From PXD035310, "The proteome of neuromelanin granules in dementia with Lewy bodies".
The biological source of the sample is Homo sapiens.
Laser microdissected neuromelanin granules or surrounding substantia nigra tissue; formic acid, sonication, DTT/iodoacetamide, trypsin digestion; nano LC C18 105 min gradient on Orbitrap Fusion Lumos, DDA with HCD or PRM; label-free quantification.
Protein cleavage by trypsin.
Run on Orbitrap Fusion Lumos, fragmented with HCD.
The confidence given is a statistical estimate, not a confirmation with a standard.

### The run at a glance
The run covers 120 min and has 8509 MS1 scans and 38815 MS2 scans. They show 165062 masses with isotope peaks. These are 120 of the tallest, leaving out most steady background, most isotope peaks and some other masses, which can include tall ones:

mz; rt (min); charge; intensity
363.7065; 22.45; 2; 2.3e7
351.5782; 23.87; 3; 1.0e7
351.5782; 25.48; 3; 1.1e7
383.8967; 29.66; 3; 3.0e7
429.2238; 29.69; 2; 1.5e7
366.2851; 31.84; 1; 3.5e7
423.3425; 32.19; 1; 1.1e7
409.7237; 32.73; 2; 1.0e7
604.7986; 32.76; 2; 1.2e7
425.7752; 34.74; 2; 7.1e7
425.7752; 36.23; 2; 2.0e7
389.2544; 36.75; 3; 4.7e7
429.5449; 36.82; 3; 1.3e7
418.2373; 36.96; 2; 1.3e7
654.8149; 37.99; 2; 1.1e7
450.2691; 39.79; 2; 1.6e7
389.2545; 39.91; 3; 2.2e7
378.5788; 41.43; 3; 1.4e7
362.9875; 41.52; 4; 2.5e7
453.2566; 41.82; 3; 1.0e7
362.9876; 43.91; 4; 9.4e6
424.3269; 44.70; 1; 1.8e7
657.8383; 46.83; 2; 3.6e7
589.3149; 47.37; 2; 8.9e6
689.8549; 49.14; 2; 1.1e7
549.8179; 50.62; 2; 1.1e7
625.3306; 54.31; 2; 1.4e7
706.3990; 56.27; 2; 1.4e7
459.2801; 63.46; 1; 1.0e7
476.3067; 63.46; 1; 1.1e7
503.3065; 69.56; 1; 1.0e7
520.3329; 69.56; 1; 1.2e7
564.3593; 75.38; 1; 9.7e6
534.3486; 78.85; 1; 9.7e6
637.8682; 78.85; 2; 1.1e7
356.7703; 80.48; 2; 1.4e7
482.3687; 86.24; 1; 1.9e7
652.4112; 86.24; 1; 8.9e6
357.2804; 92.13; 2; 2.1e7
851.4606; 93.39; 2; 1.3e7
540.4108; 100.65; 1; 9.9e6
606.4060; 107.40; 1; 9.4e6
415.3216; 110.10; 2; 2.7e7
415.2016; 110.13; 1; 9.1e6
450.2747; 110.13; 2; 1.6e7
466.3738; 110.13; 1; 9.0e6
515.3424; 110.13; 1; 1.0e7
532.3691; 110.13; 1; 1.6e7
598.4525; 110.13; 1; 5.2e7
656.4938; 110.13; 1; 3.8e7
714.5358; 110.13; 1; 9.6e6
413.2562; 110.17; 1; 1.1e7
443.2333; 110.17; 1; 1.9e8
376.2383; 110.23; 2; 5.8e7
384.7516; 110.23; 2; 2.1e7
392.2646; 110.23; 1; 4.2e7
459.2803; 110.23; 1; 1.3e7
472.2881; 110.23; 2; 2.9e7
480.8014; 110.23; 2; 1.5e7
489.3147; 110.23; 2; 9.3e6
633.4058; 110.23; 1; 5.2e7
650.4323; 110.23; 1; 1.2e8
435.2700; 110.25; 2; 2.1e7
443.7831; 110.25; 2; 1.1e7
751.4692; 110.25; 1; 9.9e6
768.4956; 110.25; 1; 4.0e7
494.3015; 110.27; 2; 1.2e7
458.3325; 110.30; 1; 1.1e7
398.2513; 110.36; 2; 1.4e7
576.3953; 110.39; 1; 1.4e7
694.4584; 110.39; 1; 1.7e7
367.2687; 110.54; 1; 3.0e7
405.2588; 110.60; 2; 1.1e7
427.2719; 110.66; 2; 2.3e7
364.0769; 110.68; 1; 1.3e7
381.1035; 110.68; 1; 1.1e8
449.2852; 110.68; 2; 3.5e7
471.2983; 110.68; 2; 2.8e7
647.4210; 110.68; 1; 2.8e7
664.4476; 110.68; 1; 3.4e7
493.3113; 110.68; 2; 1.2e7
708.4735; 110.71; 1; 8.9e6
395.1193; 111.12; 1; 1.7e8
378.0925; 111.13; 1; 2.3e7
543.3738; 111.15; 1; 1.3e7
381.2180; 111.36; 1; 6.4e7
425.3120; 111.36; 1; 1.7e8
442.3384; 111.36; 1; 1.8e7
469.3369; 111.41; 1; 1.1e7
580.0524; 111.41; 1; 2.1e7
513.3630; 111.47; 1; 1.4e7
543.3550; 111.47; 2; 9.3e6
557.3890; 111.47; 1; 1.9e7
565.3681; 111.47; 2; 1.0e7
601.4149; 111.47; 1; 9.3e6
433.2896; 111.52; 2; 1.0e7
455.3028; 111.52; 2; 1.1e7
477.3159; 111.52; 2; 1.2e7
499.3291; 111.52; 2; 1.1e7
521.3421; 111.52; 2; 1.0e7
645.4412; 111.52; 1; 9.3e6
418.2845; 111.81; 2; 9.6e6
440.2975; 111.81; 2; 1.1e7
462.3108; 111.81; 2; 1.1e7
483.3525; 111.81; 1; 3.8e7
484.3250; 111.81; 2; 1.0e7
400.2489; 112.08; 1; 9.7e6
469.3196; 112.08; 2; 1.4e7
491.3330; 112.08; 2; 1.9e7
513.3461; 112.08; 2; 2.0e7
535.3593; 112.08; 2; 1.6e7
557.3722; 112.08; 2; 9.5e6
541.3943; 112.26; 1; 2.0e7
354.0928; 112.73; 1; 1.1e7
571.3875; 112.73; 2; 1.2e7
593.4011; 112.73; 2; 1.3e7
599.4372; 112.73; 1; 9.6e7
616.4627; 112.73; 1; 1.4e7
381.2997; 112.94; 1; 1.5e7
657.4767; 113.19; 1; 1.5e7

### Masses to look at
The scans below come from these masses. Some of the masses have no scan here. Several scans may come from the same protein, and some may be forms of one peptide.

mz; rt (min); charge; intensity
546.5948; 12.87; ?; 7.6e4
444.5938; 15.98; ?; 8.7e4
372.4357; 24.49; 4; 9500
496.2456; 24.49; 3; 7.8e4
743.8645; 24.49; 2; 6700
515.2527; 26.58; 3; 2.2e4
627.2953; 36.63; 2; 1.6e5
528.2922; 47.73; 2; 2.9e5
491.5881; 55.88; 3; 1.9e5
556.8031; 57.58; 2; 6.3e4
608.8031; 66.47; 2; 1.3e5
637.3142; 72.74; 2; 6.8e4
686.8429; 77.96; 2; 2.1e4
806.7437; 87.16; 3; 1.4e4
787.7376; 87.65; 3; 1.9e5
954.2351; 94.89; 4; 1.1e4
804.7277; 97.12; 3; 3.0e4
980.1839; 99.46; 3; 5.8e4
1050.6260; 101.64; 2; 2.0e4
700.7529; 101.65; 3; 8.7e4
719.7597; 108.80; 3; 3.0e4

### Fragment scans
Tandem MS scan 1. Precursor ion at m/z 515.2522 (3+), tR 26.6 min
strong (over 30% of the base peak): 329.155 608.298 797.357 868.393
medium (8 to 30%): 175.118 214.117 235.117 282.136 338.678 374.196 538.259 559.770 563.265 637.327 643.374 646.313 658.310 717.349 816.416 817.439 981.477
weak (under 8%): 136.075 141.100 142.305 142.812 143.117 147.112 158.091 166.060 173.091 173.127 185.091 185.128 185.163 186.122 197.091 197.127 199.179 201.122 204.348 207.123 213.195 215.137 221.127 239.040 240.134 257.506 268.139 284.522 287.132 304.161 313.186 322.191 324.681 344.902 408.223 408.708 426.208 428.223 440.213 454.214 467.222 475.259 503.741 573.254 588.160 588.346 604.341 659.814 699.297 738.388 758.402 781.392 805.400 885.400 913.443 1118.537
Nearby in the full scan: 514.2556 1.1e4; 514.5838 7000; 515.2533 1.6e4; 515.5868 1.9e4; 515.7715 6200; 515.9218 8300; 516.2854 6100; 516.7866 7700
Shortlist:
#1 (cam)-RDPHLAC(cam)VAYER, 60%
#2 RD(cam)PHLAC(cam)VAYER, 10%
From: Clathrin heavy chain 1 (CLTC, Q00610) (or a close relative), if the peptide is right
Interpreted peaks (best match):
  136.075 imm(Y)
  158.091 y1-NH3
  175.118 y1
  185.128 internal LA
  207.123 internal PH-CO
  235.117 internal PH
  282.136 b4^2
  287.132 y2-NH3
  304.161 y2
  329.155 b2
  338.678 b5^2
  374.196 b6^2
  426.208 b3
  454.214 b7^2
  467.222 y3
  503.741 b8^2
  538.259 y4
  559.770 y9^2
  563.265 b4
  608.298 y10^2
  637.327 y5
  797.357 y6
  868.393 y7
  981.477 y8
  1118.537 y9

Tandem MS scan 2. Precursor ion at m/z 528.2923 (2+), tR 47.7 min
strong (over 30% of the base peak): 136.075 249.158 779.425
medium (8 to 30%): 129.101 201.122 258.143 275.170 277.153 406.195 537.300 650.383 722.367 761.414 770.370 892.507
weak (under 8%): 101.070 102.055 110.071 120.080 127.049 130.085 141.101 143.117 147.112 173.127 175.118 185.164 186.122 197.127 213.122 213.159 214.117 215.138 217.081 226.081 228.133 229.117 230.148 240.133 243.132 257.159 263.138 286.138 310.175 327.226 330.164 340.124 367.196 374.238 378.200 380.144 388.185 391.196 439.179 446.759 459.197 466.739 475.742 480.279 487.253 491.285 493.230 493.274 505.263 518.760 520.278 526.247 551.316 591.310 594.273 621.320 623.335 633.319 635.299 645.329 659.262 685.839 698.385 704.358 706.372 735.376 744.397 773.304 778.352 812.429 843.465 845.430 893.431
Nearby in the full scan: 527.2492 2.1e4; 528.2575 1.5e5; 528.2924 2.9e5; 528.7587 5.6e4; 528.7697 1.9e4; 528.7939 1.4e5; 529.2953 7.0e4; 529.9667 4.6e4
Shortlist:
#1 YIEIYVQK, 99%
From: Clathrin heavy chain 1 (CLTC, Q00610) (or a close relative)
Interpreted peaks:
  101.070 imm(Q)
  102.055 imm(E)
  129.101 y1-H2O
  130.085 y1-NH3
  136.075 imm(Y)
  147.112 y1
  215.138 internal IE-CO
  228.133 internal VQ
  243.132 internal IE
  249.158 a2
  257.159 y2-H2O
  258.143 y2-NH3
  263.138 internal YV
  275.170 y2
  277.153 b2
  374.238 y3
  378.200 a3
  388.185 b3-H2O
  391.196 internal YVQ
  406.195 b3
  446.759 y7^2
  505.263 internal EIYV
  520.278 y4-NH3
  537.300 y4
  650.383 y5
  761.414 y6-H2O
  779.425 y6
  892.507 y7

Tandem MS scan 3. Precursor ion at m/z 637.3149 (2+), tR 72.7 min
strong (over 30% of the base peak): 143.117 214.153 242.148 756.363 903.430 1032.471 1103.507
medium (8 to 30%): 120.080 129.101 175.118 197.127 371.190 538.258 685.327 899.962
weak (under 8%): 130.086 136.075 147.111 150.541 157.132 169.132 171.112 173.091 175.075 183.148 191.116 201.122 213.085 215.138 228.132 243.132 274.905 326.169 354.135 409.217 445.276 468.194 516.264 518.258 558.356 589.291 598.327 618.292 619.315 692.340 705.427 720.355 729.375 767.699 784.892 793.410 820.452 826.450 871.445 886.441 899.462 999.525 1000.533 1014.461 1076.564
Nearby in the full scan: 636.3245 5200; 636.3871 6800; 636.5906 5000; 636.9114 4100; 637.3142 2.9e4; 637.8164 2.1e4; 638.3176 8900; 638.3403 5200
Shortlist:
#1 (cam)-IAEFAFEYAR, 85%
From: Isocitrate dehydrogenase [NAD] subunit alpha, mitochondrial (IDH3A, P50213)
Interpreted peaks:
  120.080 imm(F)
  136.075 imm(Y)
  143.117 a1
  171.112 b1
  175.118 y1
  214.153 a2
  242.148 b2
  371.190 b3
  409.217 y3
  518.258 b4
  538.258 y4
  589.291 b5
  685.327 y5
  756.363 y6
  903.430 y7
  1014.461 y8-H2O
  1032.471 y8
  1103.507 y9

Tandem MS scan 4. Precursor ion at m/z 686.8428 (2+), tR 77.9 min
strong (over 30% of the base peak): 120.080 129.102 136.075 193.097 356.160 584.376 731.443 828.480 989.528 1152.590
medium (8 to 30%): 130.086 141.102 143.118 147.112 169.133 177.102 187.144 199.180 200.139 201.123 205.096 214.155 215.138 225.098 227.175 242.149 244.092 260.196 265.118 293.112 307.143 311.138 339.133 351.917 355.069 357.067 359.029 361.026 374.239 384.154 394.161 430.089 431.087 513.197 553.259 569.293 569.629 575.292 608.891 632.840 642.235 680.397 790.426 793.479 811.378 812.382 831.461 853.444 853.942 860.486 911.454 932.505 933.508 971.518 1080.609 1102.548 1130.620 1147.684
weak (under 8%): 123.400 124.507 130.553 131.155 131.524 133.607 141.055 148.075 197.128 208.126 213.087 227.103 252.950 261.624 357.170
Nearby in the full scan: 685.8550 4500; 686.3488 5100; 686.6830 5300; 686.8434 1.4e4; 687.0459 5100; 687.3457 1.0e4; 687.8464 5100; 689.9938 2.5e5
Shortlist:
#1 (cam)-YYEEFPINLK, 85%
From: N-acetylgalactosamine-6-sulfatase (GALNS, P34059)
Interpreted peaks:
  120.080 imm(F)
  129.102 y1-H2O
  130.086 y1-NH3
  136.075 imm(Y)
  147.112 y1
  193.097 a1
  260.196 y2
  265.118 internal YE-CO
  293.112 internal YE
  356.160 a2
  374.239 y3
  384.154 b2
  513.197 b3
  584.376 y5
  642.235 b4
  731.443 y6
  860.486 y7
  971.518 y8-H2O
  989.528 y8
  1152.590 y9

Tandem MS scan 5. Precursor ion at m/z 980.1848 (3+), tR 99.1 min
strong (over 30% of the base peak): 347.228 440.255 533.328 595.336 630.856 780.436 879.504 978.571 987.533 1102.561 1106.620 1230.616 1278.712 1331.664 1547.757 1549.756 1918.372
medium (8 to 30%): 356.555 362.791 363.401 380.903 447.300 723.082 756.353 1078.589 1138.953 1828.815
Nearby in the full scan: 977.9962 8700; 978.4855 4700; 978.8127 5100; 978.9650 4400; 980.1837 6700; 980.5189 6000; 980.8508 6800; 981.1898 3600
Shortlist:
#1 (cam)-RPLIDQVVQTALSETQDPEEVSVTVK, 30%
From: Clathrin heavy chain 1 (CLTC, Q00610), if the peptide is right
Interpreted peaks:
  347.228 y3
  440.255 b7^2
  533.328 y5
  595.336 b10-H2O^2
  630.856 b11-H2O^2
  780.436 b6
  879.504 b7
  978.571 b8
  987.533 y9
  1102.561 y10
  1106.620 b9
  1230.616 y11
  1278.712 b11
  1331.664 y12

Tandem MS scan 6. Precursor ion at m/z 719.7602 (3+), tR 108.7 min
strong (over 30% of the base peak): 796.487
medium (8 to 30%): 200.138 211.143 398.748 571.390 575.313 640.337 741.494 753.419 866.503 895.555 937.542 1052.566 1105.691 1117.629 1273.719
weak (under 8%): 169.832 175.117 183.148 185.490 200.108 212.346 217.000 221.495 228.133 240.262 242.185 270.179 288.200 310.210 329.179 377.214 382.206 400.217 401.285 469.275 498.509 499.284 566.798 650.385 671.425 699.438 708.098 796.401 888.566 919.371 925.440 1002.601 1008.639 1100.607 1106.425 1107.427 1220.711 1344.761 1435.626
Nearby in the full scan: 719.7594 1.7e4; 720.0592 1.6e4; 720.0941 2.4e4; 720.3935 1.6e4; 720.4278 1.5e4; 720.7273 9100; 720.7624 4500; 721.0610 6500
Shortlist:
#1 (cam)-LVNQQLLADPLVPPQLTIK, 70%
From: NADH-ubiquinone oxidoreductase 75 kDa subunit, mitochondrial (NDUFS1, P28331), if the peptide is right
Interpreted peaks:
  183.148 internal PL-CO
  211.143 internal PL
  242.185 a2
  270.179 b2
  310.210 internal PLV
  398.748 y7^2
  640.337 b5
  650.385 internal PPQLTI
  699.438 y6
  753.419 b6
  796.487 y7
  866.503 b7
  895.555 y8
  937.542 b8
  1008.639 y9
  1052.566 b9
  1105.691 y10
  1220.711 y11

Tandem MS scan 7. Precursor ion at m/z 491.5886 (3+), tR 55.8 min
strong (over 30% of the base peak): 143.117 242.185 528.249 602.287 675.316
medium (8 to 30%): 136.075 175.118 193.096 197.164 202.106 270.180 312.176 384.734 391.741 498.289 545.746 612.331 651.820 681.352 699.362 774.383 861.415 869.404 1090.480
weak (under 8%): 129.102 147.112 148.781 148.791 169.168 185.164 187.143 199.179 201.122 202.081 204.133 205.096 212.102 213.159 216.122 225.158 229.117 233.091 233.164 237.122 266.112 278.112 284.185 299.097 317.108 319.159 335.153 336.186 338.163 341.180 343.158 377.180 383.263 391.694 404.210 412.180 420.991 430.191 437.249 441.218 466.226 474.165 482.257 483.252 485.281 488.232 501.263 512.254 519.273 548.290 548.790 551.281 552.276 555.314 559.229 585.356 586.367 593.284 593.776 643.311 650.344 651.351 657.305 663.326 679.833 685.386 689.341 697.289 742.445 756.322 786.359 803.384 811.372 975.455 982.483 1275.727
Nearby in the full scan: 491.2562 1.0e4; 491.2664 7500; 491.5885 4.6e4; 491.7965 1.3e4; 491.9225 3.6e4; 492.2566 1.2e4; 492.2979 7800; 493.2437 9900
Shortlist:
#1 (cam)-IVLDNSVFSEHR, 90%
From: Clathrin heavy chain 1 (CLTC, Q00610) (or a close relative)
Interpreted peaks:
  143.117 a1
  175.118 y1
  185.164 internal VL-CO
  201.122 internal LD-CO
  202.081 internal NS
  213.159 internal VL
  229.117 internal LD
  242.185 a2
  270.180 b2
  299.097 internal DNS-H2O
  312.176 y2
  317.108 internal DNS
  338.163 y5^2
  343.158 internal LDN
  383.263 b3
  430.191 internal LDNS
  441.218 y3
  488.232 y8^2
  498.289 b4
  528.249 y4
  545.746 y9^2
  593.284 y10-H2O^2
  593.776 y10-NH3^2
  602.287 y10^2
  612.331 b5
  643.311 y11-NH3^2
  651.820 y11^2
  657.305 y5-H2O
  675.316 y5
  681.352 b6-H2O
  699.362 b6
  774.383 y6
  861.415 y7
  975.455 y8
  1090.480 y9

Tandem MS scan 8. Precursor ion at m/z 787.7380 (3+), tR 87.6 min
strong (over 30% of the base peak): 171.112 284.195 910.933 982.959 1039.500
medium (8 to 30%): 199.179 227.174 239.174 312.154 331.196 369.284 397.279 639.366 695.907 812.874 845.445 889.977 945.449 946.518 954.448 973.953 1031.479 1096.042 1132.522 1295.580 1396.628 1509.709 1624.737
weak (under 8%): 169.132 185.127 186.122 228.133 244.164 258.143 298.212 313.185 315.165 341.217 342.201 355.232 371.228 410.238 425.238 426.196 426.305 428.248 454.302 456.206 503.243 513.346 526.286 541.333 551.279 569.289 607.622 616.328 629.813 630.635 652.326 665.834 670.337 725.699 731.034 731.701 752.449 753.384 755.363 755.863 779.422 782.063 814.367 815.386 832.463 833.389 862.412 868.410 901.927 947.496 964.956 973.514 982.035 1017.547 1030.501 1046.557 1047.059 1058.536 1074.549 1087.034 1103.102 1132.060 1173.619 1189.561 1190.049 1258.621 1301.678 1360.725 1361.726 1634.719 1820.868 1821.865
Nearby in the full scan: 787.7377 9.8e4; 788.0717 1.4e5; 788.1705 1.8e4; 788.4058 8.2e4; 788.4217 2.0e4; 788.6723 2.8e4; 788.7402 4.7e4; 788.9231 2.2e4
Shortlist:
#1 VALIGSPVDLTYTYDHLGDSPK, 99%
From: NADH-ubiquinone oxidoreductase 75 kDa subunit, mitochondrial (NDUFS1, P28331)
Interpreted peaks:
  171.112 b2
  185.127 internal AL
  199.179 internal LI-CO
  227.174 internal LI
  244.164 y2
  258.143 internal IGS
  284.195 b3
  298.212 internal ALI
  312.154 internal PVD
  313.185 y3-H2O
  331.196 y3
  355.232 internal ALIG
  369.284 a4
  371.228 internal LIGS
  397.279 b4
  425.238 internal PVDL
  426.196 y8-NH3^2
  426.305 a5
  454.302 b5
  503.243 y5
  526.286 internal PVDLT
  541.333 b6
  616.328 y6
  731.034 y20^3
  753.384 y7
  755.363 y13^2
  755.863 y13^2 iso1
  782.063 p-NH3^3
  812.874 y14^2
  862.412 y15^2
  868.410 y8
  901.927 y16-H2O^2
  910.933 y16^2
  945.449 y17-H2O^2
  954.448 y17^2
  973.953 y18-H2O^2
  982.959 y18^2
  1030.501 y19-H2O^2
  1031.479 y9
  1039.500 y19^2
  1087.034 y20-H2O^2
  1096.042 y20^2
  1132.522 y10
  1295.580 y11
  1396.628 y12
  1509.709 y13
  1624.737 y14
  1820.868 y16
  1821.865 y16 iso1

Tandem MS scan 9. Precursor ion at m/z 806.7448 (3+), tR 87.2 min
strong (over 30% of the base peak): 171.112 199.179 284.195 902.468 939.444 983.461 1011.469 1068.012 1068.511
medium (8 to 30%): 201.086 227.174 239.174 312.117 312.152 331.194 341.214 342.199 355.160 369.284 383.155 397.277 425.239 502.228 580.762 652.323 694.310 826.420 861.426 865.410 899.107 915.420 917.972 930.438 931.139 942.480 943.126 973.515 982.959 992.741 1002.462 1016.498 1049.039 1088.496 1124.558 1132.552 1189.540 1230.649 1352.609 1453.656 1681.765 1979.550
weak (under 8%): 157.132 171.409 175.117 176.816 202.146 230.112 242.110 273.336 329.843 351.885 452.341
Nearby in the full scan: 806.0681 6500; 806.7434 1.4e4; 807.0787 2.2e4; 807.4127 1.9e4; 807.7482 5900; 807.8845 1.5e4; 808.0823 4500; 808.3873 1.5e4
Shortlist:
#1 VALIGSPVDLTYTYDH(cam)LGDSPK, 45%
#2 VALIGSPVDLTYTYDHLGD(cam)SPK, 15%
#3 VALIGSPVDLTYTYD(cam)HLGDSPK, 15%
From: NADH-ubiquinone oxidoreductase 75 kDa subunit, mitochondrial (NDUFS1, P28331), if the peptide is right
Interpreted peaks (best match):
  171.112 b2
  199.179 internal LI-CO
  227.174 internal LI
  242.110 internal GSP
  284.195 b3
  312.152 internal PVD
  331.194 y3
  369.284 a4
  397.277 b4
  425.239 internal PVDL
  930.438 y16-H2O^2
  939.444 y16^2
  982.959 y17^2
  983.461 y17^2 iso1
  1002.462 y18-H2O^2
  1011.469 y18^2
  1068.012 y19^2
  1068.511 y19^2 iso1
  1088.496 y9
  1124.558 y20^2
  1189.540 y10
  1352.609 y11
  1453.656 y12
  1681.765 y14

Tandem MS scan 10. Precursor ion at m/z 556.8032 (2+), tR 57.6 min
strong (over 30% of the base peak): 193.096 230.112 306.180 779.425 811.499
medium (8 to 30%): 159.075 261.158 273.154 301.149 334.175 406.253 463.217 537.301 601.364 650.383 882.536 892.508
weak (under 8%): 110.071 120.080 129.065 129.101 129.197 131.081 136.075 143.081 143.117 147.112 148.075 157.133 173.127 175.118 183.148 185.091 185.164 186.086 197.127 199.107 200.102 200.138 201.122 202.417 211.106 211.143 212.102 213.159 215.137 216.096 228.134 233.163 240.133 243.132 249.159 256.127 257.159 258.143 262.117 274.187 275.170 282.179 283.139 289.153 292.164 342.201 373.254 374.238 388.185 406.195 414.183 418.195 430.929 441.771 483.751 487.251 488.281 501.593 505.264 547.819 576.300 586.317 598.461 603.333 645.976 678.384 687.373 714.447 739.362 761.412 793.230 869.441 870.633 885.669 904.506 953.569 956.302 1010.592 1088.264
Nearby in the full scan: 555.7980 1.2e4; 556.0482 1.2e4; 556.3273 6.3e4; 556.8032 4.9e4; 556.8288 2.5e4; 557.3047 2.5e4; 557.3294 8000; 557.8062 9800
Against scan 2, the neutral mass is about 57.02 Da heavier. Shared peaks include that scan's y1, y2, y3, y4, y5, y6 and y7. Shifted by that mass: scan 2's b2 to 334.175, b3 to 463.217.
Shortlist:
#1 (cam)-YIEIYVQK, 85%
From: Clathrin heavy chain 1 (CLTC, Q00610) (or a close relative)
Interpreted peaks:
  129.101 y1-H2O
  136.075 imm(Y)
  147.112 y1
  193.096 a1
  257.159 y2-H2O
  258.143 y2-NH3
  275.170 y2
  306.180 a2
  334.175 b2
  374.238 y3
  388.185 internal EIY-H2O
  406.195 internal EIY
  463.217 b3
  505.264 internal EIYV
  537.301 y4
  576.300 b4
  650.383 y5
  739.362 b5
  761.412 y6-H2O
  779.425 y6
  892.508 y7

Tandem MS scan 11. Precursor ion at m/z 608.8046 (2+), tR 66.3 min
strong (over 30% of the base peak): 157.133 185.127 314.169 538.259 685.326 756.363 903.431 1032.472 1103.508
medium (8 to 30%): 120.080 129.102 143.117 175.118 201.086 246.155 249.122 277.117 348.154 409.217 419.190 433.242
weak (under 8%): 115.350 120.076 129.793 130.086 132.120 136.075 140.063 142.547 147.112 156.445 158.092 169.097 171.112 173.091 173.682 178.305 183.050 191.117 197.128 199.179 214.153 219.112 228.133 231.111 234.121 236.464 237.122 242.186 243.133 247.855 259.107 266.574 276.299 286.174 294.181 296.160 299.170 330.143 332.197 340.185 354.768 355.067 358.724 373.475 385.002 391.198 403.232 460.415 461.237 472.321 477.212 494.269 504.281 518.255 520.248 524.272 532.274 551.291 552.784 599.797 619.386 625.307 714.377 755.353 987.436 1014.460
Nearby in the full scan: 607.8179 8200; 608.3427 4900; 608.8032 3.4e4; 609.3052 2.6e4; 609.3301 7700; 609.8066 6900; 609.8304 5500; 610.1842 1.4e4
Compared with scan 3, the neutral mass is about 57.02 Da lighter. Shared peaks include scan 3's y1, y3, y4, y5, y6, y7, y8 and y9. Shifted by that mass: scan 3's b2 to 185.127, b3 to 314.169, b4 to 461.237, b5 to 532.274.
Shortlist:
#1 IAEFAFEYAR, 99%
From: Isocitrate dehydrogenase [NAD] subunit alpha, mitochondrial (IDH3A, P50213)
Interpreted peaks:
  120.080 imm(F)
  136.075 imm(Y)
  157.133 a2
  158.092 y1-NH3
  173.091 internal AE-CO
  175.118 y1
  185.127 b2
  191.117 internal FA-CO
  201.086 internal AE
  219.112 internal FA
  246.155 y2
  249.122 internal EF-CO
  259.107 internal EF-H2O
  277.117 internal EF
  286.174 a3
  296.160 b3-H2O
  314.169 b3
  330.143 internal AEF-H2O
  348.154 internal AEF
  409.217 y3
  419.190 internal AEFA
  433.242 a4
  461.237 b4
  504.281 a5
  520.248 y4-H2O
  532.274 b5
  538.259 y4
  599.797 p-H2O^2
  685.326 y5
  756.363 y6
  903.431 y7
  1014.460 y8-H2O
  1032.472 y8
  1103.508 y9

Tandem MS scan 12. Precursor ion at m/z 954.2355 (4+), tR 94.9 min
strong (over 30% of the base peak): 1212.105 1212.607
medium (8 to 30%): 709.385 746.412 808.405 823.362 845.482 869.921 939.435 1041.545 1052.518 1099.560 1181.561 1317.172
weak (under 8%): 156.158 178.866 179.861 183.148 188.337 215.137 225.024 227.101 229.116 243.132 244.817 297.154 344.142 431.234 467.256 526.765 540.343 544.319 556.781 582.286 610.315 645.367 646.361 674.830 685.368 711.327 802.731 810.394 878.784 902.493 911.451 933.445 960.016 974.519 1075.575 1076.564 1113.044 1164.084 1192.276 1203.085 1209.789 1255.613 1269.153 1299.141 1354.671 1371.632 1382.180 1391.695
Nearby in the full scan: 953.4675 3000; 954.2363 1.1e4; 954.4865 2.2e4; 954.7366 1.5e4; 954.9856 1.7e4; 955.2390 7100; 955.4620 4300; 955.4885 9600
Shortlist:
#1 IEPAQAVDEVEPLPEDYYTRPVNLTEVTTLQQR, 90%
From: Dynactin subunit 4 (DCTN4, Q9UJW0)
Interpreted peaks:
  215.137 a2
  227.101 internal EP
  229.116 internal EV
  243.132 b2
  297.154 internal PAQ
  344.142 internal VDE
  431.234 y3
  467.256 internal PAQAV
  544.319 y4
  582.286 internal PAQAVD
  610.315 b6
  645.367 y5
  709.385 b7
  746.412 y6
  808.405 y20^3
  845.482 y7
  960.016 y16^2
  974.519 y8
  1041.545 y17^2
  1052.518 b10
  1075.575 y9
  1181.561 b11
  1212.105 y20^2
  1212.607 y20^2 iso1
  1317.172 y22^2
  1391.695 b13

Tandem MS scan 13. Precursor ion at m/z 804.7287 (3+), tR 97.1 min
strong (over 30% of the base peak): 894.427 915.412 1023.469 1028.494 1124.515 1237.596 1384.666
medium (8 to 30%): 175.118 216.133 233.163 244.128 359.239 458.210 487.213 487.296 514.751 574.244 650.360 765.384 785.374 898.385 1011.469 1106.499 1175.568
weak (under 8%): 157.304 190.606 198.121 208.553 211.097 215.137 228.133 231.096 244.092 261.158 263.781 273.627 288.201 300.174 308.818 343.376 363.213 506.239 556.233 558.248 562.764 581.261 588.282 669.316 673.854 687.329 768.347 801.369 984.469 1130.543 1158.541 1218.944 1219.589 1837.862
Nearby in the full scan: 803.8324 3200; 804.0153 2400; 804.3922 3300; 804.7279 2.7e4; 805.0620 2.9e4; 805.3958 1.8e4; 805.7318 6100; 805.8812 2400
Shortlist: none found

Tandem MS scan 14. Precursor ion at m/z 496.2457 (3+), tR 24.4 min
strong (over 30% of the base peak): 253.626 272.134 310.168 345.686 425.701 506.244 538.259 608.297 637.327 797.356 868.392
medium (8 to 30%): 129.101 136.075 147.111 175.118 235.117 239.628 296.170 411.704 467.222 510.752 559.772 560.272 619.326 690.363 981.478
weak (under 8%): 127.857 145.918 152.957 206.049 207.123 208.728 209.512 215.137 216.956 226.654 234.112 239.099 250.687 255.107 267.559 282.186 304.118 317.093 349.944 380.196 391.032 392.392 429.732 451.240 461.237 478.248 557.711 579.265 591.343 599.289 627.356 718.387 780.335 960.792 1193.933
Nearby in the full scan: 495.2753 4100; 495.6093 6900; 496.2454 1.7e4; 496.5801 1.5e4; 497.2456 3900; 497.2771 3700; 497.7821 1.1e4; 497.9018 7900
Shortlist:
#1 RDPHLAC(cam)VAYER, 99%
From: Clathrin heavy chain 1 (CLTC, Q00610) (or a close relative)
Interpreted peaks:
  136.075 imm(Y)
  175.118 y1
  207.123 internal PH-CO
  234.112 y3^2
  235.117 internal PH
  253.626 b4^2
  255.107 b2-NH3
  272.134 b2
  310.168 b5^2
  345.686 b6^2
  425.701 b7^2
  467.222 y3
  478.248 a4
  506.244 b4
  510.752 b9^2
  538.259 y4
  559.772 y9^2
  560.272 y9^2 iso1
  579.265 internal PHLAC(cam)
  599.289 y10-H2O^2
  608.297 y10^2
  619.326 b5
  637.327 y5
  690.363 b6
  780.335 y6-NH3
  797.356 y6
  868.392 y7
  981.478 y8

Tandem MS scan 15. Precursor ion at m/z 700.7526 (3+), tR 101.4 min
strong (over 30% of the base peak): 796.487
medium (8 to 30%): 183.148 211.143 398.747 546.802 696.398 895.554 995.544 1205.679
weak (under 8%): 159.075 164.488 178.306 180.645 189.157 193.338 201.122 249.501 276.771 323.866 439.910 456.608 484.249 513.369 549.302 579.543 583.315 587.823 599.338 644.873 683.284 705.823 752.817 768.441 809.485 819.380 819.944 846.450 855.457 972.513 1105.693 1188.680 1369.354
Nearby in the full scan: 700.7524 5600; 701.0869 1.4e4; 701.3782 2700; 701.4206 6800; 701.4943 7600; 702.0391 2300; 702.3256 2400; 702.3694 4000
Shortlist:
#1 LVNQQLLADPLVPPQLTIK, 90%
From: NADH-ubiquinone oxidoreductase 75 kDa subunit, mitochondrial (NDUFS1, P28331)
Interpreted peaks:
  183.148 internal PL-CO
  211.143 internal PL
  398.747 y7^2
  484.249 internal NQQL
  583.315 b5
  696.398 b6
  796.487 y7
  809.485 b7
  895.554 y8
  995.544 b9
  1105.693 y10
  1205.679 b11

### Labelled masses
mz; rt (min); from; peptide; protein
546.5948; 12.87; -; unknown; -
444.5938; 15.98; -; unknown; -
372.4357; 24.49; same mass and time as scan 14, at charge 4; RDPHLAC(cam)VAYER; CLTC (or a close relative)
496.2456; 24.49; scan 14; RDPHLAC(cam)VAYER; CLTC (or a close relative)
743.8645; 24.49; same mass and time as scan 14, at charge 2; RDPHLAC(cam)VAYER; CLTC (or a close relative)
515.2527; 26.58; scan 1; (cam)-RDPHLAC(cam)VAYER (uncertain); CLTC (or a close relative), if the peptide is right
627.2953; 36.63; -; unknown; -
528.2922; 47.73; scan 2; YIEIYVQK; CLTC (or a close relative)
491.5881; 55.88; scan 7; (cam)-IVLDNSVFSEHR; CLTC (or a close relative)
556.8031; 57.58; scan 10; (cam)-YIEIYVQK; CLTC (or a close relative)
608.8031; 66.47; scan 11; IAEFAFEYAR; IDH3A
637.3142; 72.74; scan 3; (cam)-IAEFAFEYAR; IDH3A
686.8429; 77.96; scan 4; (cam)-YYEEFPINLK; GALNS
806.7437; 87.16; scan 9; VALIGSPVDLTYTYDH(cam)LGDSPK (only a guess); NDUFS1, if the peptide is right
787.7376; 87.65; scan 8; VALIGSPVDLTYTYDHLGDSPK; NDUFS1
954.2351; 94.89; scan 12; IEPAQAVDEVEPLPEDYYTRPVNLTEVTTLQQR; DCTN4
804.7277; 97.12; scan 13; unknown; -
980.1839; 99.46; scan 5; (cam)-RPLIDQVVQTALSETQDPEEVSVTVK (only a guess); CLTC, if the peptide is right
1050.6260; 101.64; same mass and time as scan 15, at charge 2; LVNQQLLADPLVPPQLTIK; NDUFS1
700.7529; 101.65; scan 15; LVNQQLLADPLVPPQLTIK; NDUFS1
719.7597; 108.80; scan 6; (cam)-LVNQQLLADPLVPPQLTIK (uncertain); NDUFS1, if the peptide is right

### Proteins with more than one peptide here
- Scans 2, 7, 10 and 14: 3 peptides of Clathrin heavy chain 1 (CLTC, Q00610). These scans cover residues 799-806, 912-923 and 1011-1022 of its 1675 residues. Each could also come from a close relative. Scans 1 and 5 may belong here too.
- Scans 8 and 15: 2 peptides of NADH-ubiquinone oxidoreductase 75 kDa subunit, mitochondrial (NDUFS1, P28331). These scans cover residues 429-450 and 674-692 of its 727 residues. Scans 6 and 9 may belong here too.